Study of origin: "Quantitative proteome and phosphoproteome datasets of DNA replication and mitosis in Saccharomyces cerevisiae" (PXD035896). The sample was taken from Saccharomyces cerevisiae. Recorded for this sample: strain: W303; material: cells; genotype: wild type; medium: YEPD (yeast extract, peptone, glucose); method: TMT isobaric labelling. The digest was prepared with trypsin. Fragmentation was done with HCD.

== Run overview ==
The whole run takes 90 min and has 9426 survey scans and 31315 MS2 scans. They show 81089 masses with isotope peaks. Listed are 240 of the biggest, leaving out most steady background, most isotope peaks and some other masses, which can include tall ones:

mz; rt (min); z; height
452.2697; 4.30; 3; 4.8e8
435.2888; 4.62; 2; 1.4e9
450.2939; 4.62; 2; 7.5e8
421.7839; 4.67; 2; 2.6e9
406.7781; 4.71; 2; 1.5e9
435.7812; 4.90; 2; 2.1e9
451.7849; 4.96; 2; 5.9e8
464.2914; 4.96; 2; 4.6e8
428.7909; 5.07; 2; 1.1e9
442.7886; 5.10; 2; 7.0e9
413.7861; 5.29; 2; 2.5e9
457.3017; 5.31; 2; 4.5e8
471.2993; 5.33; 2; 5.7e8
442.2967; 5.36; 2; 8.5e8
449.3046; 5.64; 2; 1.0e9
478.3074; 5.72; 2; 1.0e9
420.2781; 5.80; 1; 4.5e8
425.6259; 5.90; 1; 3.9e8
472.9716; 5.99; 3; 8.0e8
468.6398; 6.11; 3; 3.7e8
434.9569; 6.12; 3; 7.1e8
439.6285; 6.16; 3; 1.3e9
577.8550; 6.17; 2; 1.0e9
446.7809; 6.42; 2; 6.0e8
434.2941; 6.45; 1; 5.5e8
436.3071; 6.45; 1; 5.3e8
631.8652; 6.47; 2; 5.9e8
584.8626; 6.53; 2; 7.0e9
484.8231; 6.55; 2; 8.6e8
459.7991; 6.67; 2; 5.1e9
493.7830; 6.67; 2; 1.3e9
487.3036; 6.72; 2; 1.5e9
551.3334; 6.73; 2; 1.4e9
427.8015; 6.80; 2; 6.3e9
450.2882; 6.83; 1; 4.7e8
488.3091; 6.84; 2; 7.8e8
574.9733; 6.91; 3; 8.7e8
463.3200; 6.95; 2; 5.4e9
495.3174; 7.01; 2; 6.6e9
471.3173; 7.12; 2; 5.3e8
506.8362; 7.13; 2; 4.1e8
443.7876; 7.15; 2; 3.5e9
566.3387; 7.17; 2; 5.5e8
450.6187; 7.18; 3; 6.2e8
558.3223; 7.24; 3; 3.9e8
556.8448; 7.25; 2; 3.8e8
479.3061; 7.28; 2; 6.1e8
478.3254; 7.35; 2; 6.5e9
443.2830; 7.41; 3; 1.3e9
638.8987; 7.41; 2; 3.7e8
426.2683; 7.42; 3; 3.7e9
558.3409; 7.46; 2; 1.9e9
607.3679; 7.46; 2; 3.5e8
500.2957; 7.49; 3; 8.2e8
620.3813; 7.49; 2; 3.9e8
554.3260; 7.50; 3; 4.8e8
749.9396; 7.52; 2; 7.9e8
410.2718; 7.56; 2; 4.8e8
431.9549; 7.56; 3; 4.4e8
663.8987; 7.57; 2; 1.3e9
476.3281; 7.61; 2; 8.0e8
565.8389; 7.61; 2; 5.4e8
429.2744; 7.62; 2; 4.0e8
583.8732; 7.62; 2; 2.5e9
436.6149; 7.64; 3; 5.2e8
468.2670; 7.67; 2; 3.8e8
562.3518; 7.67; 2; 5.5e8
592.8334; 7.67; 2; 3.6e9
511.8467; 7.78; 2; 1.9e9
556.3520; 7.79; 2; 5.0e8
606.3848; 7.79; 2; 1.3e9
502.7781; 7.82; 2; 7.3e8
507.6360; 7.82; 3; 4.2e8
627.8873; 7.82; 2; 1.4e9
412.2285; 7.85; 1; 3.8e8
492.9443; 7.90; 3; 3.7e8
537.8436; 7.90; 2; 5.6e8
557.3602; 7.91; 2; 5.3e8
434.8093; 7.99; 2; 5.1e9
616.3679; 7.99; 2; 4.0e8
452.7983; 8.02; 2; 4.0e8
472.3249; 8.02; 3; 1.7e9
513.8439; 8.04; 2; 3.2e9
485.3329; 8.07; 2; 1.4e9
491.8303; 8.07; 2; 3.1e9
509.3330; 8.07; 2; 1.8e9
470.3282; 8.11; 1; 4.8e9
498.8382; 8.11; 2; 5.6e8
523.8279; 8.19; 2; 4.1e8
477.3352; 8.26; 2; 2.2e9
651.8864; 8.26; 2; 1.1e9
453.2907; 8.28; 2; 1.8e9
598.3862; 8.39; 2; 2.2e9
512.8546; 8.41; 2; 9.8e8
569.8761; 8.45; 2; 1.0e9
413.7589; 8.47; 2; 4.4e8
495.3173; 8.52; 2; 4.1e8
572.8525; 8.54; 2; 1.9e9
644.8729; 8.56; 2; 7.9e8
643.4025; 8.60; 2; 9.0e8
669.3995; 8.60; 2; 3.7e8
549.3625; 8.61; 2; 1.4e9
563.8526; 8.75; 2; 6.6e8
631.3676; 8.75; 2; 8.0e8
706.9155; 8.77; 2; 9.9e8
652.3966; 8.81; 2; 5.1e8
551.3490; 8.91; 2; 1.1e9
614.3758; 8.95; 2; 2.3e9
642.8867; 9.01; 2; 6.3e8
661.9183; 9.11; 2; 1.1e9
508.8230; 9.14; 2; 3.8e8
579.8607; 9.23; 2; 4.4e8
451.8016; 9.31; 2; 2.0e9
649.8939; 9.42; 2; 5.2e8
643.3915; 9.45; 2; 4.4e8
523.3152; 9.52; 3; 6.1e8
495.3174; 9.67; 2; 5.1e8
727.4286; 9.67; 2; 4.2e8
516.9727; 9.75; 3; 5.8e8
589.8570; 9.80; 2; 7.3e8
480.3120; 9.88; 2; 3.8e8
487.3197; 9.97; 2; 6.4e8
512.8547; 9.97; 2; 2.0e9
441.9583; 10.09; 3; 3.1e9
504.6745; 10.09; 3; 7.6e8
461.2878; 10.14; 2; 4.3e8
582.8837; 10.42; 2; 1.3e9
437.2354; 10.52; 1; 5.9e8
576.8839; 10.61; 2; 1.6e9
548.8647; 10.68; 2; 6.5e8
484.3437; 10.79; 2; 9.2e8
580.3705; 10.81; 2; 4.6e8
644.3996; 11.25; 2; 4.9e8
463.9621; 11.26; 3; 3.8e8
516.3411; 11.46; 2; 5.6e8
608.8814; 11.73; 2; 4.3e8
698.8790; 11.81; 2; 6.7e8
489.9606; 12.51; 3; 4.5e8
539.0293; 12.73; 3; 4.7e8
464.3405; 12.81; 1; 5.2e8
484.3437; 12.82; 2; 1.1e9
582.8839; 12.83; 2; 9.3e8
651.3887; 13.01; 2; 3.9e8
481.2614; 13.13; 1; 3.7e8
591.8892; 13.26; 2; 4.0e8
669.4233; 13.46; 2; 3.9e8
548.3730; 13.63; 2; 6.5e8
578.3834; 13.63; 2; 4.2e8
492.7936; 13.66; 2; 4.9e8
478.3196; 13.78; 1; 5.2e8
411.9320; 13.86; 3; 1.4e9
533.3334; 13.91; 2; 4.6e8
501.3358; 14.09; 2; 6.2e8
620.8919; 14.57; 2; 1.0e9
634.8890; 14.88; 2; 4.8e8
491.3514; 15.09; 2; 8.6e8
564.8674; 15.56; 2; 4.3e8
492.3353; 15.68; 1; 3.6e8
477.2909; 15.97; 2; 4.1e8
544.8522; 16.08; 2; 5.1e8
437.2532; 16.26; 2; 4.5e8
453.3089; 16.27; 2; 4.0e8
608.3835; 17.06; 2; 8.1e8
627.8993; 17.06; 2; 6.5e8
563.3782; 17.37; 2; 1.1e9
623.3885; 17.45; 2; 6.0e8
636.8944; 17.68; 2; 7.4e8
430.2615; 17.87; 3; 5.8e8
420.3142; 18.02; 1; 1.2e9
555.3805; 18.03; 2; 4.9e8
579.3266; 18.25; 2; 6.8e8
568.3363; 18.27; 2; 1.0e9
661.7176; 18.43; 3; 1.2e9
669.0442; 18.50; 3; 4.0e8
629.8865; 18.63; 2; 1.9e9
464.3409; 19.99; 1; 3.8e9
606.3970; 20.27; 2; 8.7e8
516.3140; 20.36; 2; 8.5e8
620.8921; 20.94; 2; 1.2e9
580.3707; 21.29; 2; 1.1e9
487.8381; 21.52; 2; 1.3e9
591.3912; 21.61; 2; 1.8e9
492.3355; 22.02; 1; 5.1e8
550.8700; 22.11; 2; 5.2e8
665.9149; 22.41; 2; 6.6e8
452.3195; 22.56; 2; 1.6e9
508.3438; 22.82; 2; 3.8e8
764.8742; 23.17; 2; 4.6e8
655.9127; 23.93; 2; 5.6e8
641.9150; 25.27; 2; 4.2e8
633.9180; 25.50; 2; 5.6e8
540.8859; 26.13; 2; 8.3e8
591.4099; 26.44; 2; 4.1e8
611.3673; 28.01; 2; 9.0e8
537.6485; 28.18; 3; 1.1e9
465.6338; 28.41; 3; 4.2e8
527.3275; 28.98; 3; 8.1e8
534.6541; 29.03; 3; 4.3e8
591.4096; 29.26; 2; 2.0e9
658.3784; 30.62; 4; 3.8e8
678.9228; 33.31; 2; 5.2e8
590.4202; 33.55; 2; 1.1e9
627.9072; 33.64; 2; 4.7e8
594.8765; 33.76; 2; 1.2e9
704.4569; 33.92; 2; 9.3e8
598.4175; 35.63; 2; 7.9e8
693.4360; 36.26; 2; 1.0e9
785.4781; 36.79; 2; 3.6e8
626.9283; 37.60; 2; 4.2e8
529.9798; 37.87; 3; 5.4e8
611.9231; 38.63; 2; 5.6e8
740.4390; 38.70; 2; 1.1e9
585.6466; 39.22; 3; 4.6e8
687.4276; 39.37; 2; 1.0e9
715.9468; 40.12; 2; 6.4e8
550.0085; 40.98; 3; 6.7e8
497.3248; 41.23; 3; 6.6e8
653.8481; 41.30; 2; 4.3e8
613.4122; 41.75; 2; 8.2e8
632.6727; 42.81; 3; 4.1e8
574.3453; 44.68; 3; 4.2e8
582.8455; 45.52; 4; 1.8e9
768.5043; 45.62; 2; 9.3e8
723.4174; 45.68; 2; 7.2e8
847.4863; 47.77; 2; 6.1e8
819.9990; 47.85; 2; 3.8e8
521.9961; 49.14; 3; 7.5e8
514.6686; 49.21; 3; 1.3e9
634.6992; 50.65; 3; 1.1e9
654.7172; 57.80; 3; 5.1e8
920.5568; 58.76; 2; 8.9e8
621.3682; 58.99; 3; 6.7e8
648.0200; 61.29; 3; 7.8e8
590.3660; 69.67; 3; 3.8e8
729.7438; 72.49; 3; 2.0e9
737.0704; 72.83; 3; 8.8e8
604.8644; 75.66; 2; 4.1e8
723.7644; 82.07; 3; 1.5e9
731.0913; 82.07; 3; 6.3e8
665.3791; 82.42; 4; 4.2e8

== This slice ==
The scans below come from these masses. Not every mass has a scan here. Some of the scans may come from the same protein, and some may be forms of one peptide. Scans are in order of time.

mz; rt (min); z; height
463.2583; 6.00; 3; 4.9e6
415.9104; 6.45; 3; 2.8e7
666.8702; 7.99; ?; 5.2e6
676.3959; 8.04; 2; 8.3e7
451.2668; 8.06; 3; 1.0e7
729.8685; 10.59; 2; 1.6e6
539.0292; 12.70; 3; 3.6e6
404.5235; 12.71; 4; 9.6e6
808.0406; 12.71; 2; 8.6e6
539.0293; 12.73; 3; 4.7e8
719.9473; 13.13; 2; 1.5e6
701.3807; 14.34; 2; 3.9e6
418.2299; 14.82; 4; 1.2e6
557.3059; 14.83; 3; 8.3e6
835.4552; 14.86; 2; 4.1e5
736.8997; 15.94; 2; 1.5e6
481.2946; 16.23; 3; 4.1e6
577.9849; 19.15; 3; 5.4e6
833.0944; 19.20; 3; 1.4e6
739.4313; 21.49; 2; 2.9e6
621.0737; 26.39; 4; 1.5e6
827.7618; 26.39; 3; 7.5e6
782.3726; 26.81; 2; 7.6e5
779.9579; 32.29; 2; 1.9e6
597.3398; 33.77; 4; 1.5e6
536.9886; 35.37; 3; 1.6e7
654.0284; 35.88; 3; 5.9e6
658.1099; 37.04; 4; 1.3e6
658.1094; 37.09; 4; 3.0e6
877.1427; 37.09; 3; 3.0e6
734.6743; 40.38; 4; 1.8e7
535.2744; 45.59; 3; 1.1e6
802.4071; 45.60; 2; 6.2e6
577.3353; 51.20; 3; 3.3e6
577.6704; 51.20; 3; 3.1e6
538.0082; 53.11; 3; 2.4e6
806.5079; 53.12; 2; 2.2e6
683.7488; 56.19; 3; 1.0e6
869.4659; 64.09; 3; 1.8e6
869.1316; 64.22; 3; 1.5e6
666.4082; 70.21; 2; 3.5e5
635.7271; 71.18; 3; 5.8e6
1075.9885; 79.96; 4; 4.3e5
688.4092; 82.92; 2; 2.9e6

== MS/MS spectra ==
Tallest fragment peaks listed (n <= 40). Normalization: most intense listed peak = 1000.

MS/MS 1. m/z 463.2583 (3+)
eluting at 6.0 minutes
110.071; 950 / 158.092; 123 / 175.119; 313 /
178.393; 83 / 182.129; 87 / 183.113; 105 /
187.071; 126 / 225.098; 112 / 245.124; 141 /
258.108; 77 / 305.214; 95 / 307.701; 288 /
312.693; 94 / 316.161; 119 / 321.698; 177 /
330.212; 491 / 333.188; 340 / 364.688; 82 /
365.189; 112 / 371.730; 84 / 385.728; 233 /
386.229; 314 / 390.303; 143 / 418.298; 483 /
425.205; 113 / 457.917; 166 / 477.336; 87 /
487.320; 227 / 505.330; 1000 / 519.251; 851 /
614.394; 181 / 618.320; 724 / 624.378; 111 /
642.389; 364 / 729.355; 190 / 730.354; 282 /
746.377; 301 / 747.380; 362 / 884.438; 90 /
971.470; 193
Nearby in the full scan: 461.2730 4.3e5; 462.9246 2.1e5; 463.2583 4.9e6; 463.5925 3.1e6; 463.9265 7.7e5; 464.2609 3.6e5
Best match: (tmtpro)-LSHQVGEASR
Estimated probability: 99%
Assignments: 175.119 y1, 333.188 y3, 519.251 y5, 618.320 y6, 746.377 y7, 418.298 b1, 505.330 b2, 642.389 b3, 321.698 b3++, 385.728 b4++, 158.092 y1-NH3, 245.124 y2-NH3, 316.161 y3-NH3, 729.355 y7-NH3, 364.688 y7-H2O++, 487.320 b2-H2O, 624.378 b3-H2O, 312.693 b3-H2O++, 390.303 a1, 477.336 a2, 614.394 a3, 187.071 int GE, 225.098 int SH, 258.108 int GEA, 110.071 immonium H, 305.214 whole tag

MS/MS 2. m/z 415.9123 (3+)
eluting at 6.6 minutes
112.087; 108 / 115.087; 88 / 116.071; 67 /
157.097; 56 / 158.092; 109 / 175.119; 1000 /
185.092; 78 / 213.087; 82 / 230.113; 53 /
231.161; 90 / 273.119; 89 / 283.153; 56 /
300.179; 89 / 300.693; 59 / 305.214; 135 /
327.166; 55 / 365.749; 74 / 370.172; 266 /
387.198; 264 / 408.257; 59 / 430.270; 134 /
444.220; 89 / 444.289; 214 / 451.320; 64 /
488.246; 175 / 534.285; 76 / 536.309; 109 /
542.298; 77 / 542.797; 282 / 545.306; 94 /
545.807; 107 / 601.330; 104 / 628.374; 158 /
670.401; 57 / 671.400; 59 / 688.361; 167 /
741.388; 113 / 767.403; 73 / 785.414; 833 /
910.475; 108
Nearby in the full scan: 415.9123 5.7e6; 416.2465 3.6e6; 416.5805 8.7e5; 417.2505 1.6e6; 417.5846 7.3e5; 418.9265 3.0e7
Best match: (tmtpro)-RPSLTPDR
Estimated probability: 99%
Assignments: 175.119 y1, 387.198 y3, 488.246 y4, 601.330 y5, 688.361 y6, 785.414 y7, 231.161 b1++, 430.270 b5++, 536.309 b7++, 158.092 y1-NH3, 273.119 y2-NH3, 370.172 y3-NH3, 767.403 y7-H2O, 628.374 b3-NH3, 157.097 int PS-CO, 185.092 int PS, 213.087 int PD, 112.087 immonium R-NH3, 305.214 whole tag

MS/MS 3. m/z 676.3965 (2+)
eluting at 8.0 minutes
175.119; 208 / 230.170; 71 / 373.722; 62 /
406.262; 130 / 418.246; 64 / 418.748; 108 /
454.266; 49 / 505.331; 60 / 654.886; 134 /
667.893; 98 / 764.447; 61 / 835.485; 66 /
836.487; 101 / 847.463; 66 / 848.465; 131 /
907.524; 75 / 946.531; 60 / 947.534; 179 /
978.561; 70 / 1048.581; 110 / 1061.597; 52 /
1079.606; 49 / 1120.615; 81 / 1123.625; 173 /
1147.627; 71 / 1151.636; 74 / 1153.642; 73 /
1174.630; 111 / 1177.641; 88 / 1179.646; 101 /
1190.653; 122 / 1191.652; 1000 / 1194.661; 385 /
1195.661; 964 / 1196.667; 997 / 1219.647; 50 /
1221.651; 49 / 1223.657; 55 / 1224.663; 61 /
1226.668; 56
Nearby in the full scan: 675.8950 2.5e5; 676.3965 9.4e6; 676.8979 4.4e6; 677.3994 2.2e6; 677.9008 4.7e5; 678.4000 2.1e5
Best match: (tmtpro)-TVSTAAAATVR
Estimated probability: 85%
Assignments: 175.119 y1, 847.463 y9, 946.531 y10, 406.262 b1, 505.331 b2, 764.447 b5, 835.485 b6

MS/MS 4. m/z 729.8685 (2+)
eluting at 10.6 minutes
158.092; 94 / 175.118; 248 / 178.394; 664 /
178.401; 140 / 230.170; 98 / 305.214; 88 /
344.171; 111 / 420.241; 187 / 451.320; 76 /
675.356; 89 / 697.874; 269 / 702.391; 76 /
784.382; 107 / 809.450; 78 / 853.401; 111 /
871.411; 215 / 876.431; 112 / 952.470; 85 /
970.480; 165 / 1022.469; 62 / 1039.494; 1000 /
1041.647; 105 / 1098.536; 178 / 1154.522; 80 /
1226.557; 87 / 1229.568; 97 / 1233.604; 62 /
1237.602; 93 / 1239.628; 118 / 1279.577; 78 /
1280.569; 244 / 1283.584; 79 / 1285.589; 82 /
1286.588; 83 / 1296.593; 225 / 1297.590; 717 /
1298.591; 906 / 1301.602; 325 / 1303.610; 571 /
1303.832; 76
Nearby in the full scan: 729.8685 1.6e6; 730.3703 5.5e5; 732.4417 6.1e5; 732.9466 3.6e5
Best match: (tmtpro)-DYSNSVQWR
Estimated probability: 99%
Assignments: 175.118 y1, 675.356 y5, 876.431 y7, 1039.494 y8, 420.241 b1, 784.382 b4, 871.411 b5, 970.480 b6, 1098.536 b7, 158.092 y1-NH3, 344.171 y2-NH3, 1022.469 y8-NH3, 853.401 b5-H2O, 952.470 b6-H2O, 305.214 whole tag

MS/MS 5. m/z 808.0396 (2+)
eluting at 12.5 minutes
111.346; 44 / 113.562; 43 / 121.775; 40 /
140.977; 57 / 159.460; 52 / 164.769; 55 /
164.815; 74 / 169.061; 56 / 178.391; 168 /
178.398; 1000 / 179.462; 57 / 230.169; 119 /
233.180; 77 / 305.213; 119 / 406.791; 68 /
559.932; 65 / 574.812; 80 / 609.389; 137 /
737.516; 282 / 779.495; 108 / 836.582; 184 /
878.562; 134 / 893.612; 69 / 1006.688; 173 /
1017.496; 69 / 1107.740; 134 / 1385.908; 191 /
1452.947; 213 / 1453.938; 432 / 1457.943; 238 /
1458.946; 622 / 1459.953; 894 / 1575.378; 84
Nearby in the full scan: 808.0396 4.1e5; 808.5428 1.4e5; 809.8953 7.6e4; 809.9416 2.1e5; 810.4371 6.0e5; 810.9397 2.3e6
Best match: (tmtpro)-K(tmtpro)VGITGK(tmtpro)
Estimated probability: 98%
Assignments: 609.389 y3, 779.495 y5, 878.562 y6, 737.516 b1, 836.582 b2, 893.612 b3, 1006.688 b4, 1107.740 b5, 305.213 whole tag

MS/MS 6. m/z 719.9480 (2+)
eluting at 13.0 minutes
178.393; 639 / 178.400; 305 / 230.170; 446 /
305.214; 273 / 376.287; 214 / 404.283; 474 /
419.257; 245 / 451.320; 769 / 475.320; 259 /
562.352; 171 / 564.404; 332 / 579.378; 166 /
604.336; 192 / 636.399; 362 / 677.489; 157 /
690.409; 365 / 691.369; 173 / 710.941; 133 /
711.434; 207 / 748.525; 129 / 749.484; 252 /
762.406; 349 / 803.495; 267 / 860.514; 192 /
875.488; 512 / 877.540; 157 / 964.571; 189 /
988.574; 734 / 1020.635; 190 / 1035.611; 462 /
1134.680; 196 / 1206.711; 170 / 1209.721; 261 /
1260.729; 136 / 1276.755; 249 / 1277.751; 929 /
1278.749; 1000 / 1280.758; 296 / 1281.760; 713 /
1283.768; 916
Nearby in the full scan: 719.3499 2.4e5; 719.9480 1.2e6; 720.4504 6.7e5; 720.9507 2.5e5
Best match: (tmtpro)-VASQLGQK(tmtpro)
Estimated probability: 99%
Assignments: 451.320 y1, 579.378 y2, 636.399 y3, 749.484 y4, 877.540 y5, 964.571 y6, 1035.611 y7, 404.283 b1, 475.320 b2, 562.352 b3, 690.409 b4, 803.495 b5, 860.514 b6, 988.574 b7, 376.287 a1, 710.941 parent-H2O++, 711.434 parent-NH3++, 305.214 whole tag

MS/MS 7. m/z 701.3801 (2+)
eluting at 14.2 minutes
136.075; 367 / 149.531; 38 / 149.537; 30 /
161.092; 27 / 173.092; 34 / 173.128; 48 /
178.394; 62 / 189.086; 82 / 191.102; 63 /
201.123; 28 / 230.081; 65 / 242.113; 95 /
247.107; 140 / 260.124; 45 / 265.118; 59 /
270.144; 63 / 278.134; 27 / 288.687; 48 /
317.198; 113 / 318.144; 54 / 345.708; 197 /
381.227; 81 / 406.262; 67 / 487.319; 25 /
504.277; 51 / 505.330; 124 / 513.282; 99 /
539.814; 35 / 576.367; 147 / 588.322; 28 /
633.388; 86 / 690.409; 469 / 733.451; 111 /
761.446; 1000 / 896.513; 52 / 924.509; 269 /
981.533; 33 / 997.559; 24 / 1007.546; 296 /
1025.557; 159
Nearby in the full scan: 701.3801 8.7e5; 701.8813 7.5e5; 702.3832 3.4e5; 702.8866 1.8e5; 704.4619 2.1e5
Best match: (tmtpro)-TVAGGAYTVSTA
Estimated probability: 99%
Assignments: 191.102 y2, 278.134 y3, 406.262 b1, 505.330 b2, 576.367 b3, 633.388 b4, 690.409 b5, 761.446 b6, 924.509 b7, 1025.557 b8, 173.092 y2-H2O, 260.124 y3-H2O, 487.319 b2-H2O, 1007.546 b8-H2O, 733.451 a6, 896.513 a7, 997.559 a8, 161.092 int ST-CO, 173.128 int TV-CO, 189.086 int ST, 201.123 int TV, 247.107 int YT-H2O, 265.118 int YT, 136.075 immonium Y

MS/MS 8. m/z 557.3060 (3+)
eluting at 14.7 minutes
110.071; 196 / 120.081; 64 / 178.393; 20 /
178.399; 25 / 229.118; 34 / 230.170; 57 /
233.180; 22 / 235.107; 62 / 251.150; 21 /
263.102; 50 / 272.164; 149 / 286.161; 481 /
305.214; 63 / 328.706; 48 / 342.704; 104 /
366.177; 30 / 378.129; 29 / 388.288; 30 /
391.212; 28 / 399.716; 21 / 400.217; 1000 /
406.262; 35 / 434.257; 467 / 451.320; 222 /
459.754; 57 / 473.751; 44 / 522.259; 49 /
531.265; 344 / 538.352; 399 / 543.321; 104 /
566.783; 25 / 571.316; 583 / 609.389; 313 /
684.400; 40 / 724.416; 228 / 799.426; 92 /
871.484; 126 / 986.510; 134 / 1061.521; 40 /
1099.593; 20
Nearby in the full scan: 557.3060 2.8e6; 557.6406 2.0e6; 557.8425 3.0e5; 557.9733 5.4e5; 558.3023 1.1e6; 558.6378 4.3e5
Best match: (tmtpro)-EHLDFDASK(tmtpro)
Estimated probability: 99%
Assignments: 451.320 y1, 538.352 y2, 609.389 y3, 724.416 y4, 871.484 y5, 986.510 y6, 1099.593 y7, 434.257 b1, 571.316 b2, 286.161 b2++, 684.400 b3, 342.704 b3++, 799.426 b4, 400.217 b4++, 473.751 b5++, 1061.521 b6, 531.265 b6++, 566.783 b7++, 391.212 b4-H2O++, 522.259 b6-H2O++, 406.262 a1, 543.321 a2, 229.118 int LD, 235.107 int DF-CO, 251.150 int HL, 263.102 int DF, 366.177 int HLD, 378.129 int DFD, 110.071 immonium H, 120.081 immonium F, 305.214 whole tag

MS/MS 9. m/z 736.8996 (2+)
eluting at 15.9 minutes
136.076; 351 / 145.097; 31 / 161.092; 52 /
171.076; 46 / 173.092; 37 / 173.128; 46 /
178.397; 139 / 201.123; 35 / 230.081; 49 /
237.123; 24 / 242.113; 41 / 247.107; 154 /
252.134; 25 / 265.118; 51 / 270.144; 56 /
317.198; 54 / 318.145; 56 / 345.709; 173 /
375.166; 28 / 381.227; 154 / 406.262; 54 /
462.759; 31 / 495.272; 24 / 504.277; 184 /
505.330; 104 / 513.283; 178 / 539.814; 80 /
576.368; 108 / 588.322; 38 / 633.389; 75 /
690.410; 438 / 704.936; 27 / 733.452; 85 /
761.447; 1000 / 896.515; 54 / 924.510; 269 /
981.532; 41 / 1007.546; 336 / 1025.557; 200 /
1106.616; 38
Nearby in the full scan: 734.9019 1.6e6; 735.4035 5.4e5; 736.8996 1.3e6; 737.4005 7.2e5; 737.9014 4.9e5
Against scan 7, this peptide measures about 71.04 Da heavier. The peaks in common include scan 7's b1, b2, b3, b4, b5, b6, b7 and b8.
Best match: (tmtpro)-TVAGGAYTVSTAA
Estimated probability: 99%
Assignments: 161.092 y2, 406.262 b1, 505.330 b2, 576.368 b3, 633.389 b4, 690.410 b5, 761.447 b6, 924.510 b7, 1025.557 b8, 1007.546 b8-H2O, 1106.616 b9-H2O, 733.452 a6, 896.515 a7, 145.097 int TA-CO, 173.092 int TA, 173.128 int TV-CO, 201.123 int TV, 237.123 int YT-CO, 247.107 int YT-H2O, 265.118 int YT, 136.076 immonium Y

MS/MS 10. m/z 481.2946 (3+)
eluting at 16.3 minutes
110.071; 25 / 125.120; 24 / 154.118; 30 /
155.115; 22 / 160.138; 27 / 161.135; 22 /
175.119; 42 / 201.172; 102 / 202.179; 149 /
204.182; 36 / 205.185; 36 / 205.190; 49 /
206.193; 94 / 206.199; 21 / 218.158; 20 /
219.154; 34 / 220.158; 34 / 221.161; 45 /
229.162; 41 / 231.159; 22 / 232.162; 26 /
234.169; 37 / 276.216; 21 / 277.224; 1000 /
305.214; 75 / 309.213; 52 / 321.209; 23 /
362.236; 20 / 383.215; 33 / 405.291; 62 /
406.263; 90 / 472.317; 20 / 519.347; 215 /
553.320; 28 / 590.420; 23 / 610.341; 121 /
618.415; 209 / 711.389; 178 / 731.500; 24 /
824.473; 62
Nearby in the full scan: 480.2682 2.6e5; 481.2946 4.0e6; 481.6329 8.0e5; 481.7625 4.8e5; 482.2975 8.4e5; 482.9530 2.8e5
Best match: (tmtpro)-TIVITGGIHAR
Estimated probability: 90%
Assignments: 175.119 y1, 383.215 y3, 553.320 y5, 610.341 y6, 711.389 y7, 824.473 y8, 406.263 b1, 519.347 b2, 618.415 b3, 731.500 b4, 590.420 a3, 110.071 immonium H, 305.214 whole tag

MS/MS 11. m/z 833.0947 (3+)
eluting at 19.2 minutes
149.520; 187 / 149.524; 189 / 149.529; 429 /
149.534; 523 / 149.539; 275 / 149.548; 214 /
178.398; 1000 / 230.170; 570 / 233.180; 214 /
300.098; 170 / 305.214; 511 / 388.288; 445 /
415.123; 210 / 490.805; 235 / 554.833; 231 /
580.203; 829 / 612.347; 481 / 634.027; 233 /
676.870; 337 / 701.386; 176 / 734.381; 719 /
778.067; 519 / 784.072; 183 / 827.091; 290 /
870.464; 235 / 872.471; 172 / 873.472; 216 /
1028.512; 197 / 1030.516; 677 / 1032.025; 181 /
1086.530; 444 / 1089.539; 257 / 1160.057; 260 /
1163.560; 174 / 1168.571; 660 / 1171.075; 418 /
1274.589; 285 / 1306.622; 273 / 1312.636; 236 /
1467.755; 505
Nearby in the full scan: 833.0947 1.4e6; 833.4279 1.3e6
Best match: (tmtpro)-K(tmtpro)NEQDEDK(tmtpro)W(ox)DDF
Estimated probability: 40%
Assignments: 1030.516 y5, 1274.589 y7, 490.805 b3++, 554.833 b4++, 612.347 b5++, 676.870 b6++, 1467.755 b7, 734.381 b7++, 580.203 y4-H2O, 827.091 parent-H2O+++, 305.214 whole tag

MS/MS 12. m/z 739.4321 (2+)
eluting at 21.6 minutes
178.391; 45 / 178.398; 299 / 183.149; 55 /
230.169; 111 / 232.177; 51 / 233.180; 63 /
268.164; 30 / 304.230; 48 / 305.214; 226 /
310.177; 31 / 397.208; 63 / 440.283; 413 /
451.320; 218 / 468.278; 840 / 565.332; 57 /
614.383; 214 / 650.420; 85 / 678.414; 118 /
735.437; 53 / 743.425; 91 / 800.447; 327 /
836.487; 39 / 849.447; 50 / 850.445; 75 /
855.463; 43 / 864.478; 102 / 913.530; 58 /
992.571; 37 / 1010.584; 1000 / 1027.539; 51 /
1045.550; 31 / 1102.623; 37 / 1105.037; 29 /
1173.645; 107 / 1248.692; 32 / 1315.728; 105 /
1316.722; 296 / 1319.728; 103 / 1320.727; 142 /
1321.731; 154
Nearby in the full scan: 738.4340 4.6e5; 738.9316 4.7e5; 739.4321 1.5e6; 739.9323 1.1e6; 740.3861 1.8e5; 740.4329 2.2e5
Best match: (tmtpro)-YPIGEYK(tmtpro)
Estimated probability: 99%
Assignments: 451.320 y1, 614.383 y2, 743.425 y3, 800.447 y4, 913.530 y5, 1010.584 y6, 468.278 b1, 565.332 b2, 678.414 b3, 735.437 b4, 864.478 b5, 1027.539 b6, 992.571 y6-H2O, 440.283 a1, 650.420 a3, 836.487 a5, 268.164 int PIG, 397.208 int PIGE, 305.214 whole tag

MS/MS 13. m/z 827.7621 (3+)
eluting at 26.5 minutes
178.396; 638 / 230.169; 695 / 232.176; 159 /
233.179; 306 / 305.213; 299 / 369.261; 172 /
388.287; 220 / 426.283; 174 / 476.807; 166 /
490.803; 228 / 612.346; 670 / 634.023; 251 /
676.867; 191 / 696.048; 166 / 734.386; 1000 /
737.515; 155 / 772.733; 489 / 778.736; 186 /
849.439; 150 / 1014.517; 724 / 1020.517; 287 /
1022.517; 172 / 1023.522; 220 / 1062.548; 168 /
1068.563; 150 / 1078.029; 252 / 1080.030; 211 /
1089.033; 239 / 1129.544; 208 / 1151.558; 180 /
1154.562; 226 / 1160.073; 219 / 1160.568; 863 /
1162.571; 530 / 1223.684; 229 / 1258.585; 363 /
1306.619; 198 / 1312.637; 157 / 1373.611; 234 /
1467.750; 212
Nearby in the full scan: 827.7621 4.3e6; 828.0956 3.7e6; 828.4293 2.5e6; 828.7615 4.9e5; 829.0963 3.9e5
Best match: (tmtpro)-K(tmtpro)NEQDEDK(tmtpro)WDDF
Estimated probability: 99%
Assignments: 1014.517 y5, 1129.544 y6, 1258.585 y7, 1373.611 y8, 737.515 b1, 369.261 b1++, 426.283 b2++, 490.803 b3++, 1223.684 b5, 612.346 b5++, 676.867 b6++, 1467.750 b7, 734.386 b7++, 849.439 int DK(tmtpro)WD, 305.213 whole tag

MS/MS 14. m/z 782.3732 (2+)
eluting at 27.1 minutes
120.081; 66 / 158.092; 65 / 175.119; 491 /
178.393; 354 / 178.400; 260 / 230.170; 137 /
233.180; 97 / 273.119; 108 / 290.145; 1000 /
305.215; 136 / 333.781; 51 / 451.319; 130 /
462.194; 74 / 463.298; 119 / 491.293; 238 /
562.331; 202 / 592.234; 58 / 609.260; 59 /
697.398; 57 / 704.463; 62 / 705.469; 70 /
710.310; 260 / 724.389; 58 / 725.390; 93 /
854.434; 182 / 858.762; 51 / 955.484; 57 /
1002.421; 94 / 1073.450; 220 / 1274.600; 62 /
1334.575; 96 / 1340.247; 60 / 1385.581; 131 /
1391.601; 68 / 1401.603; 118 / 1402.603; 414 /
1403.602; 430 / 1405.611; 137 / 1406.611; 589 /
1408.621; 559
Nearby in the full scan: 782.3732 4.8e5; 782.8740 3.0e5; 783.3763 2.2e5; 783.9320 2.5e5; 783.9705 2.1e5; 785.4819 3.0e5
Best match: (tmtpro)-WAYETFGDDR
Estimated probability: 99%
Assignments: 175.119 y1, 290.145 y2, 462.194 y4, 609.260 y5, 710.310 y6, 1002.421 y8, 1073.450 y9, 491.293 b1, 562.331 b2, 725.390 b3, 854.434 b4, 955.484 b5, 1274.600 b8, 158.092 y1-NH3, 273.119 y2-NH3, 592.234 y5-NH3, 463.298 a1, 697.398 a3, 120.081 immonium F, 305.215 whole tag

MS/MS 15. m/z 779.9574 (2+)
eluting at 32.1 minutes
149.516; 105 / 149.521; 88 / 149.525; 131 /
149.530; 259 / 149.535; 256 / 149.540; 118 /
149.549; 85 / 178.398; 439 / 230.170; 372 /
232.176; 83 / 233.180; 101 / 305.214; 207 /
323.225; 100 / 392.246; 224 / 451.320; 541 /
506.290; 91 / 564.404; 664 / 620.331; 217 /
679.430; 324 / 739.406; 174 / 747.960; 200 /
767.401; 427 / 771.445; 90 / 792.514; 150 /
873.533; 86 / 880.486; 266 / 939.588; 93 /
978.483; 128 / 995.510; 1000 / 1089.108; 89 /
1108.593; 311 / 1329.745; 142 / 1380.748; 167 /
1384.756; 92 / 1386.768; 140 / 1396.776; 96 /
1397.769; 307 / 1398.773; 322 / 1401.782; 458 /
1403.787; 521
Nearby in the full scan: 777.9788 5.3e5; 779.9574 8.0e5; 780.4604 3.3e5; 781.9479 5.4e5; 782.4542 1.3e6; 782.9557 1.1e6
Best match: (tmtpro)-SNNFIDIK(tmtpro)
Estimated probability: 99%
Assignments: 451.320 y1, 564.404 y2, 679.430 y3, 792.514 y4, 939.588 y5, 392.246 b1, 506.290 b2, 620.331 b3, 767.401 b4, 880.486 b5, 995.510 b6, 1108.593 b7, 978.483 b6-NH3, 739.406 a4, 771.445 parent-NH3++, 305.214 whole tag

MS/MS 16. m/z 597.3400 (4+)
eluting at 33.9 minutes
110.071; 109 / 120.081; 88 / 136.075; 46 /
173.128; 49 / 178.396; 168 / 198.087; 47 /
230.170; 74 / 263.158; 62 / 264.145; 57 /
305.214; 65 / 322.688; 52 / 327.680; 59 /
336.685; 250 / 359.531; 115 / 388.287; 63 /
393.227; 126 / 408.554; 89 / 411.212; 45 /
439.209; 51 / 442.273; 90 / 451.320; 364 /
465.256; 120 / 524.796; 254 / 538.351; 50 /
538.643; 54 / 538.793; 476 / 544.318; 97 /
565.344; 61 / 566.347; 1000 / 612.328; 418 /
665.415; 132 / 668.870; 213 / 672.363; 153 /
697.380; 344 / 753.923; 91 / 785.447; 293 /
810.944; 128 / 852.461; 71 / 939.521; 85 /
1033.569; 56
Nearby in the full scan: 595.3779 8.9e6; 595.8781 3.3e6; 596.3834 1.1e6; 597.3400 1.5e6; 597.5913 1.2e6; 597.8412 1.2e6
Best match: (tmtpro)-HTELPGHFIGLNTVDK(tmtpro)
Estimated probability: 99%
Assignments: 451.320 y1, 566.347 y2, 665.415 y3, 442.273 b1, 672.363 b3, 336.685 b3++, 785.447 b4, 393.227 b4++, 939.521 b6, 538.793 b7++, 359.531 b7+++, 612.328 b8++, 408.554 b8+++, 668.870 b9++, 697.380 b10++, 465.256 b10+++, 753.923 b11++, 810.944 b12++, 263.158 b2-H2O++, 327.680 b3-H2O++, 852.461 b13-H2O++, 439.209 int PGHF, 110.071 immonium H, 120.081 immonium F, 305.214 whole tag

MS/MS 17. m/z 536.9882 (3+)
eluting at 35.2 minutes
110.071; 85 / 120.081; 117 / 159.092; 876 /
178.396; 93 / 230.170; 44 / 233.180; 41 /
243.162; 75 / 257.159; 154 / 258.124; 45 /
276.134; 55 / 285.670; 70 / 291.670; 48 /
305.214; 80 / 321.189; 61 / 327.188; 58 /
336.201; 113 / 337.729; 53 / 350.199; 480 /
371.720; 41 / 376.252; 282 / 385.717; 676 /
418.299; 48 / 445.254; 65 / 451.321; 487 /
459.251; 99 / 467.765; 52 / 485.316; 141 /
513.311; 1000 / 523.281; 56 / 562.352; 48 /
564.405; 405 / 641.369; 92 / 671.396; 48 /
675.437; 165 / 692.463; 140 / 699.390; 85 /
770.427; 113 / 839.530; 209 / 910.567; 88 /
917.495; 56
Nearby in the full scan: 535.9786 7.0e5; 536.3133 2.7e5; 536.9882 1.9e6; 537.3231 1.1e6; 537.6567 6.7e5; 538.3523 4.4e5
Best match: (tmtpro)-AHWAFQLK(tmtpro)
Estimated probability: 99%
Assignments: 451.321 y1, 564.405 y2, 692.463 y3, 839.530 y4, 910.567 y5, 376.252 b1, 513.311 b2, 257.159 b2++, 699.390 b3, 350.199 b3++, 770.427 b4, 385.717 b4++, 917.495 b5, 459.251 b5++, 523.281 b6++, 675.437 y3-NH3, 485.316 a2, 671.396 a3, 258.124 int WA, 276.134 int FQ, 110.071 immonium H, 120.081 immonium F, 159.092 immonium W, 305.214 whole tag

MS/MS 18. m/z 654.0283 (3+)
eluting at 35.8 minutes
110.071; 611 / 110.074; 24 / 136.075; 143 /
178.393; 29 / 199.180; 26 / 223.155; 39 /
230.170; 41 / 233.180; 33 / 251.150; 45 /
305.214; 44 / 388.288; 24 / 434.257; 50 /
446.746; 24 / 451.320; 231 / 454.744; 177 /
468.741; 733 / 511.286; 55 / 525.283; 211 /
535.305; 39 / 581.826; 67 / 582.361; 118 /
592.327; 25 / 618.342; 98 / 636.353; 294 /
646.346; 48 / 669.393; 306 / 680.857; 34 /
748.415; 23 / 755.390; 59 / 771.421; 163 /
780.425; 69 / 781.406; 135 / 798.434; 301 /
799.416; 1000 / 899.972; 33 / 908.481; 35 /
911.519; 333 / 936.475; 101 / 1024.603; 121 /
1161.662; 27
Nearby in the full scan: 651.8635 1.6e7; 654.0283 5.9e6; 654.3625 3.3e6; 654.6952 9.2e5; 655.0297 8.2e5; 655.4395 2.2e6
Best match: (tmtpro)-ETTYHLLESMK(tmtpro)
Estimated probability: 99%
Assignments: 451.320 y1, 582.361 y2, 669.393 y3, 798.434 y4, 911.519 y5, 1024.603 y6, 1161.662 y7, 434.257 b1, 535.305 b2, 636.353 b3, 799.416 b4, 936.475 b5, 468.741 b5++, 525.283 b6++, 581.826 b7++, 646.346 b8++, 755.390 b10++, 780.425 y4-H2O, 618.342 b3-H2O, 781.406 b4-H2O, 680.857 b9-H2O++, 771.421 a4, 908.481 a5, 223.155 int HL-CO, 251.150 int HL, 110.071 immonium H, 136.075 immonium Y, 305.214 whole tag

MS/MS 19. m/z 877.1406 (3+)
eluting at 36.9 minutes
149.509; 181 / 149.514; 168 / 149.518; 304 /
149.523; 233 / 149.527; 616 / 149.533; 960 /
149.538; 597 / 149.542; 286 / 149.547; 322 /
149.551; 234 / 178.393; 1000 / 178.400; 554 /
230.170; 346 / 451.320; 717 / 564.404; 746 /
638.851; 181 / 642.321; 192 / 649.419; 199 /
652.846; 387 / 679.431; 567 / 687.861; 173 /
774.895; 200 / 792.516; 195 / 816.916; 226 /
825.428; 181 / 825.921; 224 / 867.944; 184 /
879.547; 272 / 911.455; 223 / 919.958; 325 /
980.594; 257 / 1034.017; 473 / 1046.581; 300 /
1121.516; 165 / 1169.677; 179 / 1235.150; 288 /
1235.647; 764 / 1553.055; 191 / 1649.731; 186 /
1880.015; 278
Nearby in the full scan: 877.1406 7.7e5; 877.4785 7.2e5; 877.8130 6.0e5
Best match: (tmtpro)-LDREVEEQASSTTSLDLK(tmtpro)
Estimated probability: 98%
Assignments: 451.320 y1, 564.404 y2, 679.431 y3, 792.516 y4, 879.547 y5, 980.594 y6, 1046.581 b6, 687.861 b9++, 774.895 b11++

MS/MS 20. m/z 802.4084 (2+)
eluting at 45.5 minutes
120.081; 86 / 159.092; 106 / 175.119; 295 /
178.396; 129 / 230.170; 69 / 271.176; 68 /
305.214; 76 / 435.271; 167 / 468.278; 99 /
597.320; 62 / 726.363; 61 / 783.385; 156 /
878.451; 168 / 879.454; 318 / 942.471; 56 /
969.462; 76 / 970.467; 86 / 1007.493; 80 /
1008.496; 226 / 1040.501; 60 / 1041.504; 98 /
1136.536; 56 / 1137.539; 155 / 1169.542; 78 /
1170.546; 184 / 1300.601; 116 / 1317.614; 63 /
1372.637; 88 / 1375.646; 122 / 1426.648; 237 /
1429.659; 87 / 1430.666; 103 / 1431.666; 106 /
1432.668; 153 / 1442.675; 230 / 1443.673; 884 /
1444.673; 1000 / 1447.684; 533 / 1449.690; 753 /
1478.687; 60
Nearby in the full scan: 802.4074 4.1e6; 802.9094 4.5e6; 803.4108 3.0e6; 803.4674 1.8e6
Best match: (tmtpro)-YEEGWAEFIR
Estimated probability: 99%
Assignments: 175.119 y1, 435.271 y3, 878.451 y7, 1007.493 y8, 1136.536 y9, 468.278 b1, 597.320 b2, 726.363 b3, 783.385 b4, 969.462 b5, 1040.501 b6, 1169.542 b7, 271.176 y2-NH3, 120.081 immonium F, 159.092 immonium W, 305.214 whole tag, 970.467 b5 isotope

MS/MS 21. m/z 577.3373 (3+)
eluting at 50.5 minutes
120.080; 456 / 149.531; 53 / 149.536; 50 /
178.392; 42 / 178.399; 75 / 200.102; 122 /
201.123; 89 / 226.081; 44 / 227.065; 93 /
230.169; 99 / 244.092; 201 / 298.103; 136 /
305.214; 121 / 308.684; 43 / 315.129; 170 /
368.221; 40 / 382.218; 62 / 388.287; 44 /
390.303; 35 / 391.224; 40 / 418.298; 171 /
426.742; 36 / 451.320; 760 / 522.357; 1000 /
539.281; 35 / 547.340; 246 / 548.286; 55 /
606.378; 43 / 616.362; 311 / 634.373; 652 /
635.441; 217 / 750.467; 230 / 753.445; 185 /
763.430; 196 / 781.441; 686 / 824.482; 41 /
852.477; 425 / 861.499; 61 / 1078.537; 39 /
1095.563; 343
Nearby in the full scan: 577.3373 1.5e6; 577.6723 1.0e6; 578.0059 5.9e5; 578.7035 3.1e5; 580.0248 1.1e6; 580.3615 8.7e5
Best match: (tmtpro)-LESFAQDLAK(tmtpro)
Estimated probability: 99%
Assignments: 451.320 y1, 522.357 y2, 635.441 y3, 750.467 y4, 418.298 b1, 547.340 b2, 634.373 b3, 781.441 b4, 852.477 b5, 1095.563 b7, 861.499 y5-NH3, 616.362 b3-H2O, 763.430 b4-H2O, 1078.537 b7-NH3, 390.303 a1, 606.378 a3, 753.445 a4, 824.482 a5, 200.102 int AQ, 244.092 int QD, 315.129 int AQD, 120.080 immonium F, 305.214 whole tag

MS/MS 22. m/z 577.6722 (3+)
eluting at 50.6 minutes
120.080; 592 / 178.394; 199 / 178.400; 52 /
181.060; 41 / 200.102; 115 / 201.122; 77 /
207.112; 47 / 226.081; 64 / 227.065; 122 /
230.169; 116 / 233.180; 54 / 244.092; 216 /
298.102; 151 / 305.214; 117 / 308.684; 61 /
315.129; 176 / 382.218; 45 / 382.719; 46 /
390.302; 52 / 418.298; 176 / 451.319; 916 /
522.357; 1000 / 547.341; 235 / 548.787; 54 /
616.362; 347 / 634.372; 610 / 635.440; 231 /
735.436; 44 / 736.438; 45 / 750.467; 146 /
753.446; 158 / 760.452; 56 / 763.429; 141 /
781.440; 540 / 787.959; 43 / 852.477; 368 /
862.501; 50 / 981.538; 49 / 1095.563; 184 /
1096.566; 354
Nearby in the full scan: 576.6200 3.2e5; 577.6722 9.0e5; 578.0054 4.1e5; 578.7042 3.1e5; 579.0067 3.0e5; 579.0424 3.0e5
Best match: (tmtpro)-LESFAQDLAK(tmtpro) as its M+1 isotope
Estimated probability: 99%
Assignments: 451.319 y1, 522.357 y2, 635.440 y3, 750.467 y4, 418.298 b1, 547.341 b2, 634.372 b3, 781.440 b4, 852.477 b5, 1095.563 b7, 616.362 b3-H2O, 763.429 b4-H2O, 390.302 a1, 753.446 a4, 200.102 int AQ, 244.092 int QD, 315.129 int AQD, 120.080 immonium F, 305.214 whole tag, 1096.566 b7 isotope

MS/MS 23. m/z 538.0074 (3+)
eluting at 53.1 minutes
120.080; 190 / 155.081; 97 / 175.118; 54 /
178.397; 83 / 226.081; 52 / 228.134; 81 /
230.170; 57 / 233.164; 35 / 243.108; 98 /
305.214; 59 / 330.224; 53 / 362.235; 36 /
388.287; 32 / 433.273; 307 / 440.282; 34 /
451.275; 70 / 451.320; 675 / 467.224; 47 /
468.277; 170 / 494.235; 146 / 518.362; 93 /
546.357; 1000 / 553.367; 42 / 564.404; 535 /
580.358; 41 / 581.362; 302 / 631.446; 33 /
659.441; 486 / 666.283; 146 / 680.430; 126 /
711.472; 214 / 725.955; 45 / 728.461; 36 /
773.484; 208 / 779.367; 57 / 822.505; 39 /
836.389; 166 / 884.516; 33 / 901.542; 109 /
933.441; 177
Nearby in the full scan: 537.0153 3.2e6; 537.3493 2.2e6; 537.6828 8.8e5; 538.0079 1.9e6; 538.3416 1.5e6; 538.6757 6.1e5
Best match: (tmtpro)-GALLNQFIK(tmtpro)
Estimated probability: 99%
Assignments: 451.320 y1, 564.404 y2, 711.472 y3, 362.235 b1, 433.273 b2, 546.357 b3, 659.441 b4, 773.484 b5, 901.542 b6, 822.505 y4-NH3, 884.516 b6-NH3, 518.362 a3, 631.446 a4, 228.134 int LN, 243.108 int NQ, 120.080 immonium F, 305.214 whole tag

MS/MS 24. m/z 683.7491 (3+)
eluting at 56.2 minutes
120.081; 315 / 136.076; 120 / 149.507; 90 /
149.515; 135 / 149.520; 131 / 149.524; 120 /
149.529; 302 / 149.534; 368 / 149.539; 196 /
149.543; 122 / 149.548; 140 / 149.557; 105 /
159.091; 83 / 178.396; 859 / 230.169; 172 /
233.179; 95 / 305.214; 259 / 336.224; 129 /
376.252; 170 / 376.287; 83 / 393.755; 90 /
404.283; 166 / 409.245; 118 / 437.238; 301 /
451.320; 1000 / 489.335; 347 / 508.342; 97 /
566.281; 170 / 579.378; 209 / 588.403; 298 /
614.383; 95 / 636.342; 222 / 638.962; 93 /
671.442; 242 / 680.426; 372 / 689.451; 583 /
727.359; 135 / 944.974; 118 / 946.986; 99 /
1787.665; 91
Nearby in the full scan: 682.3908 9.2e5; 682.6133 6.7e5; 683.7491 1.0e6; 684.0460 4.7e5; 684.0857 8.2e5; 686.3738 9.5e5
Best match: unassigned

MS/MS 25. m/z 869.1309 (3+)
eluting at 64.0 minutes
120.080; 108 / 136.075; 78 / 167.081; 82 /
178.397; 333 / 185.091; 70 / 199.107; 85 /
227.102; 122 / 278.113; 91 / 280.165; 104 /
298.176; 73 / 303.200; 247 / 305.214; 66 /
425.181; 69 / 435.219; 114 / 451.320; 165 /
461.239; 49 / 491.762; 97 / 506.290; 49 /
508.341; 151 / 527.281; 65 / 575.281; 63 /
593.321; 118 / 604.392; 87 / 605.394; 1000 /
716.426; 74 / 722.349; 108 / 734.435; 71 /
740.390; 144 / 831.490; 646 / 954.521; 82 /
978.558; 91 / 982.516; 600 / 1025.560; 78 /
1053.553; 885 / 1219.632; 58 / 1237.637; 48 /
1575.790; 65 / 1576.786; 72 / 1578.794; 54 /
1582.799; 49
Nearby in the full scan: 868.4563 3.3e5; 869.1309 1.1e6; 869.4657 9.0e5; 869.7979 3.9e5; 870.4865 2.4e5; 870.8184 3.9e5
Best match: (tmtpro)-SNSFELAPSIYNFPEPGK(tmtpro)
Estimated probability: 99%
Assignments: 451.320 y1, 508.341 y2, 605.394 y3, 303.200 y3++, 734.435 y4, 831.490 y5, 978.558 y6, 506.290 b2, 593.321 b3, 740.390 b4, 982.516 b6, 1053.553 b7, 1237.637 b9, 716.426 y4-H2O, 1219.632 b9-H2O, 954.521 a6, 1025.560 a7, 167.081 int PS-H2O, 185.091 int PS, 199.107 int PE-CO, 227.102 int PE, 278.113 int YN, 280.165 int PSI-H2O, 298.176 int PSI, 425.181 int YNF, 461.239 int FELA, 575.281 int PSIYN, 722.349 int PSIYNF, 120.080 immonium F, 136.075 immonium Y, 305.214 whole tag

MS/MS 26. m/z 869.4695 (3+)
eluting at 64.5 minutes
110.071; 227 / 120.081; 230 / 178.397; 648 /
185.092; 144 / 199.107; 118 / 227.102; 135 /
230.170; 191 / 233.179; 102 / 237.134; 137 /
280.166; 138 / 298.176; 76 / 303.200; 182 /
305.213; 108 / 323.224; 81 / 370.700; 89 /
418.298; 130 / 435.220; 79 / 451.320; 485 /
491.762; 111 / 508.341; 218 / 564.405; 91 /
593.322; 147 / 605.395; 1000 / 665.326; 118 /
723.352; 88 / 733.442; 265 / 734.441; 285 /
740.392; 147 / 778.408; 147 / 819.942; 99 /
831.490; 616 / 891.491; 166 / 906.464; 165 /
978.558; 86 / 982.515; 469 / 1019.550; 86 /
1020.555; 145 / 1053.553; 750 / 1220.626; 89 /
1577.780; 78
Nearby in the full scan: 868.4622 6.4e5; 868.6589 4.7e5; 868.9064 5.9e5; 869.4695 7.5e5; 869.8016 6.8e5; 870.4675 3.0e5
Best match: (tmtpro)-SNSFELAPSIYNFPEPGK(tmtpro) as its M+1 isotope
Estimated probability: 98%
Assignments: 451.320 y1, 508.341 y2, 605.395 y3, 303.200 y3++, 734.441 y4, 831.490 y5, 978.558 y6, 593.322 b3, 740.392 b4, 982.515 b6, 1053.553 b7, 185.092 int PS, 199.107 int PE-CO, 227.102 int PE, 280.166 int PSI-H2O, 298.176 int PSI, 120.081 immonium F, 305.213 whole tag

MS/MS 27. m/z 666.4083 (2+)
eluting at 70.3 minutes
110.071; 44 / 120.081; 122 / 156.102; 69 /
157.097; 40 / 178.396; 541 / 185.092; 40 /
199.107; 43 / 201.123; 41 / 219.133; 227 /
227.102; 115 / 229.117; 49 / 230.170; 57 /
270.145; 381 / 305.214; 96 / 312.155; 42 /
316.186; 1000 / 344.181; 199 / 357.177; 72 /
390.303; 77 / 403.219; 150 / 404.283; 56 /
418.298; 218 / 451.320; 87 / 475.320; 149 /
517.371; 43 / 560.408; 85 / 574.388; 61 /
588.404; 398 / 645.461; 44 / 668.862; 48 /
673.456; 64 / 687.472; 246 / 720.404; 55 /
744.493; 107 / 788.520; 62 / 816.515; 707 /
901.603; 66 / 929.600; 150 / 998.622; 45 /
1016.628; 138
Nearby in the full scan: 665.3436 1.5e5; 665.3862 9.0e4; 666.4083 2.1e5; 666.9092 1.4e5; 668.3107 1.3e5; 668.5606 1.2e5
Best match: unassigned

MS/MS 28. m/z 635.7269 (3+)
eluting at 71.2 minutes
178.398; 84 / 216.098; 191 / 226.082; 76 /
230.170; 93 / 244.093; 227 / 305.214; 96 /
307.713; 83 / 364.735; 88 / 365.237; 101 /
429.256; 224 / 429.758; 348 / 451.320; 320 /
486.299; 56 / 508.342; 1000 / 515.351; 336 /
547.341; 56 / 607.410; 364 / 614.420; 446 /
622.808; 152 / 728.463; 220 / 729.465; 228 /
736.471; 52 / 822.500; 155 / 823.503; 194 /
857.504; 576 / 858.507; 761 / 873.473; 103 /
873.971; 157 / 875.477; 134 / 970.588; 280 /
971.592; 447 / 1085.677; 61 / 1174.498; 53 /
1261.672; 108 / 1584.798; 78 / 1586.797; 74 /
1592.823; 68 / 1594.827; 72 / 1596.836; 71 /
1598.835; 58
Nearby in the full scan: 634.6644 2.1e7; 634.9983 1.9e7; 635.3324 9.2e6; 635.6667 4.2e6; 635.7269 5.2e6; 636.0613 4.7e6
Best match: (tmtpro)-PLVNELISQVGK(tmtpro)
Estimated probability: 99%
Assignments: 451.320 y1, 508.342 y2, 607.410 y3, 822.500 y5, 515.351 b2, 614.420 b3, 728.463 b4, 857.504 b5, 970.588 b6, 216.098 int SQ, 226.082 int NE-H2O, 244.093 int NE, 305.214 whole tag

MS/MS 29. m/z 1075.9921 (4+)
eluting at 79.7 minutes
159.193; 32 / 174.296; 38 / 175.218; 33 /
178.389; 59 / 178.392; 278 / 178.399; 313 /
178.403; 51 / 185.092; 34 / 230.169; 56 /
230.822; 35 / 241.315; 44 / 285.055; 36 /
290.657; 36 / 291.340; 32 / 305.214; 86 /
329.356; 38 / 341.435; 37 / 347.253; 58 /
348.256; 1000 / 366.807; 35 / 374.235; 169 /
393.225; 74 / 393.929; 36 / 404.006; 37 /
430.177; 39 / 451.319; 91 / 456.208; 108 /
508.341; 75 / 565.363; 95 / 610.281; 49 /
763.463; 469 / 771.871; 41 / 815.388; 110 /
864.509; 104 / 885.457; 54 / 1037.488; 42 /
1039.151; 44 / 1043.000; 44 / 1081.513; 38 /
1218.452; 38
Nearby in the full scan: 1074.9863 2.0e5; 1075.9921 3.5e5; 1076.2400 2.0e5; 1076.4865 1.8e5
Best match: no peptide assigned

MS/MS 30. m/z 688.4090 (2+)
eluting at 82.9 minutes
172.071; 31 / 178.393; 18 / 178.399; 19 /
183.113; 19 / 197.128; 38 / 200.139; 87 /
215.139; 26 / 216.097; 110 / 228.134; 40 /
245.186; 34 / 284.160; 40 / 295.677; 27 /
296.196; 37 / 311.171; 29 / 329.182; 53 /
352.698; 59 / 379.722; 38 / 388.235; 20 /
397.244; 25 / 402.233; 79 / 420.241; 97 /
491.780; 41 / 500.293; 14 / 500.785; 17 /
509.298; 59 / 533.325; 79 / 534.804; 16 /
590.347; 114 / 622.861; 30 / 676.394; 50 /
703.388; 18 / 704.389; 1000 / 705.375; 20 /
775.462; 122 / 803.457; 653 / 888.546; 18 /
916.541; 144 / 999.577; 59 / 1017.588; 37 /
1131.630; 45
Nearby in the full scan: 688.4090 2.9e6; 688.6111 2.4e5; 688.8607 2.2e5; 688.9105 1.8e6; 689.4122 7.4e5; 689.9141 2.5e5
Best match: (tmtpro)-DLGNVLTNLL
Estimated probability: 99%
Assignments: 245.186 y2, 420.241 b1, 533.325 b2, 590.347 b3, 704.389 b4, 803.457 b5, 916.541 b6, 1017.588 b7, 1131.630 b8, 999.577 b7-H2O, 676.394 a4, 775.462 a5, 888.546 a6, 172.071 int GN, 197.128 int LT-H2O, 200.139 int NL-CO, 215.139 int LT, 216.097 int TN, 228.134 int NL, 311.171 int LTN-H2O, 329.182 int LTN

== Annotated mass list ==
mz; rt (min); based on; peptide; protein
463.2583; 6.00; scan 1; (tmtpro)-LSHQVGEASR; ACC1
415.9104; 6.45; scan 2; (tmtpro)-RPSLTPDR; ECM38
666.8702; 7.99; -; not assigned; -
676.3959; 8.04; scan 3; (tmtpro)-TVSTAAAATVR; RPL43A
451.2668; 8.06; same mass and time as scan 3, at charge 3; (tmtpro)-TVSTAAAATVR; RPL43A
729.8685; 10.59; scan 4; (tmtpro)-DYSNSVQWR; HXT2
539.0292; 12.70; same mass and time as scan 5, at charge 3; (tmtpro)-K(tmtpro)VGITGK(tmtpro); RPL43A
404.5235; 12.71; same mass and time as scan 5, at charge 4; (tmtpro)-K(tmtpro)VGITGK(tmtpro); RPL43A
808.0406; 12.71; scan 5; (tmtpro)-K(tmtpro)VGITGK(tmtpro); RPL43A
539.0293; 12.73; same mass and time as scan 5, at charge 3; (tmtpro)-K(tmtpro)VGITGK(tmtpro); RPL43A
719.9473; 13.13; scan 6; (tmtpro)-VASQLGQK(tmtpro); PRO3
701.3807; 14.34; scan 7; (tmtpro)-TVAGGAYTVSTA; RPL43A
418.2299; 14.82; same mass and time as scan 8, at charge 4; (tmtpro)-EHLDFDASK(tmtpro); GCS1
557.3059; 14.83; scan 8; (tmtpro)-EHLDFDASK(tmtpro); GCS1
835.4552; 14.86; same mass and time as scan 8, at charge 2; (tmtpro)-EHLDFDASK(tmtpro); GCS1
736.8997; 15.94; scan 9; (tmtpro)-TVAGGAYTVSTAA; RPL43A
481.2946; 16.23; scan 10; (tmtpro)-TIVITGGIHAR; ECM14
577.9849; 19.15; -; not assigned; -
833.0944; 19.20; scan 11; (tmtpro)-K(tmtpro)NEQDEDK(tmtpro)W(ox)DDF (only a guess); GCS1, if the peptide is right
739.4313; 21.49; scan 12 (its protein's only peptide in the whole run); (tmtpro)-YPIGEYK(tmtpro); POA1 (rests on one peptide)
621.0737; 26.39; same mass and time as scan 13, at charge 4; (tmtpro)-K(tmtpro)NEQDEDK(tmtpro)WDDF; GCS1
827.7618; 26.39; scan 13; (tmtpro)-K(tmtpro)NEQDEDK(tmtpro)WDDF; GCS1
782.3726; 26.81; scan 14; (tmtpro)-WAYETFGDDR; ACC1
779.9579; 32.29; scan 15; (tmtpro)-SNNFIDIK(tmtpro); ECM14
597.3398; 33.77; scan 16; (tmtpro)-HTELPGHFIGLNTVDK(tmtpro); ACC1
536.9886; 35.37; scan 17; (tmtpro)-AHWAFQLK(tmtpro); ECM14
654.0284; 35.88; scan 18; (tmtpro)-ETTYHLLESMK(tmtpro); ECM38
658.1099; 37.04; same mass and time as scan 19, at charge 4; (tmtpro)-LDREVEEQASSTTSLDLK(tmtpro); ESF2
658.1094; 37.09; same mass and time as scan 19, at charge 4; (tmtpro)-LDREVEEQASSTTSLDLK(tmtpro); ESF2
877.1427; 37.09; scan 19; (tmtpro)-LDREVEEQASSTTSLDLK(tmtpro); ESF2
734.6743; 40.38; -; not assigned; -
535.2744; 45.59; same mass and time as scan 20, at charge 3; (tmtpro)-YEEGWAEFIR; ESF2
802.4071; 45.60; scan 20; (tmtpro)-YEEGWAEFIR; ESF2
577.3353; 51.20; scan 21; (tmtpro)-LESFAQDLAK(tmtpro); ACC1
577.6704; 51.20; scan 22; (tmtpro)-LESFAQDLAK(tmtpro) as its M+1 isotope; ACC1
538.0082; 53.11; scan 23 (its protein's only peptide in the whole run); (tmtpro)-GALLNQFIK(tmtpro); GCD2 (rests on one peptide)
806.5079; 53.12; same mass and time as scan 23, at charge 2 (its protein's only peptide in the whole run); (tmtpro)-GALLNQFIK(tmtpro); GCD2 (rests on one peptide)
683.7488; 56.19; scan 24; not assigned; -
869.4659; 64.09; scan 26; (tmtpro)-SNSFELAPSIYNFPEPGK(tmtpro) as its M+1 isotope; ECM38
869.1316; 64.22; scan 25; (tmtpro)-SNSFELAPSIYNFPEPGK(tmtpro); ECM38
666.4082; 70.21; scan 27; not assigned; -
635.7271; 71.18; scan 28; (tmtpro)-PLVNELISQVGK(tmtpro); PRO3
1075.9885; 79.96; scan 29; not assigned; -
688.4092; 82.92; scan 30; (tmtpro)-DLGNVLTNLL; ESF2

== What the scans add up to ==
- Scans 1, 14, 16, 21 and 22: 4 peptides of Acetyl-CoA carboxylase (ACC1, Q00955). These scans cover residues 25-40, 81-90, 2139-2148 and 2191-2200 of its 2233 residues.
- Scans 2, 18, 25 and 26: 3 peptides of Glutathione hydrolase proenzyme (ECM38, Q05902). These scans cover residues 92-99, 393-403 and 519-536 of its 660 residues.
- Scans 3, 5, 7 and 9: 4 peptides of Large ribosomal subunit protein eL43A (RPL43A, P0CX25). These scans cover residues 7-13 and 63-80 of its 92 residues.
- Scans 6 and 28: 2 peptides of Pyrroline-5-carboxylate reductase (PRO3, P32263). These scans cover residues 160-171 and 277-284 of its 286 residues.
- Scans 8 and 13: 2 peptides of ADP-ribosylation factor GTPase-activating protein GCS1 (GCS1, P35197). These scans cover residues 131-139 and 341-352 of its 352 residues. Scan 11 may belong here too.
- Scans 10, 15 and 17: 3 peptides of Inactive metallocarboxypeptidase ECM14 (ECM14, P38836). These scans cover residues 63-70, 174-184 and 384-391 of its 430 residues.
- Scans 19, 20 and 30: 3 peptides of Pre-rRNA-processing protein ESF2 (ESF2, P53743). These scans cover residues 76-93, 167-176 and 307-316 of its 316 residues.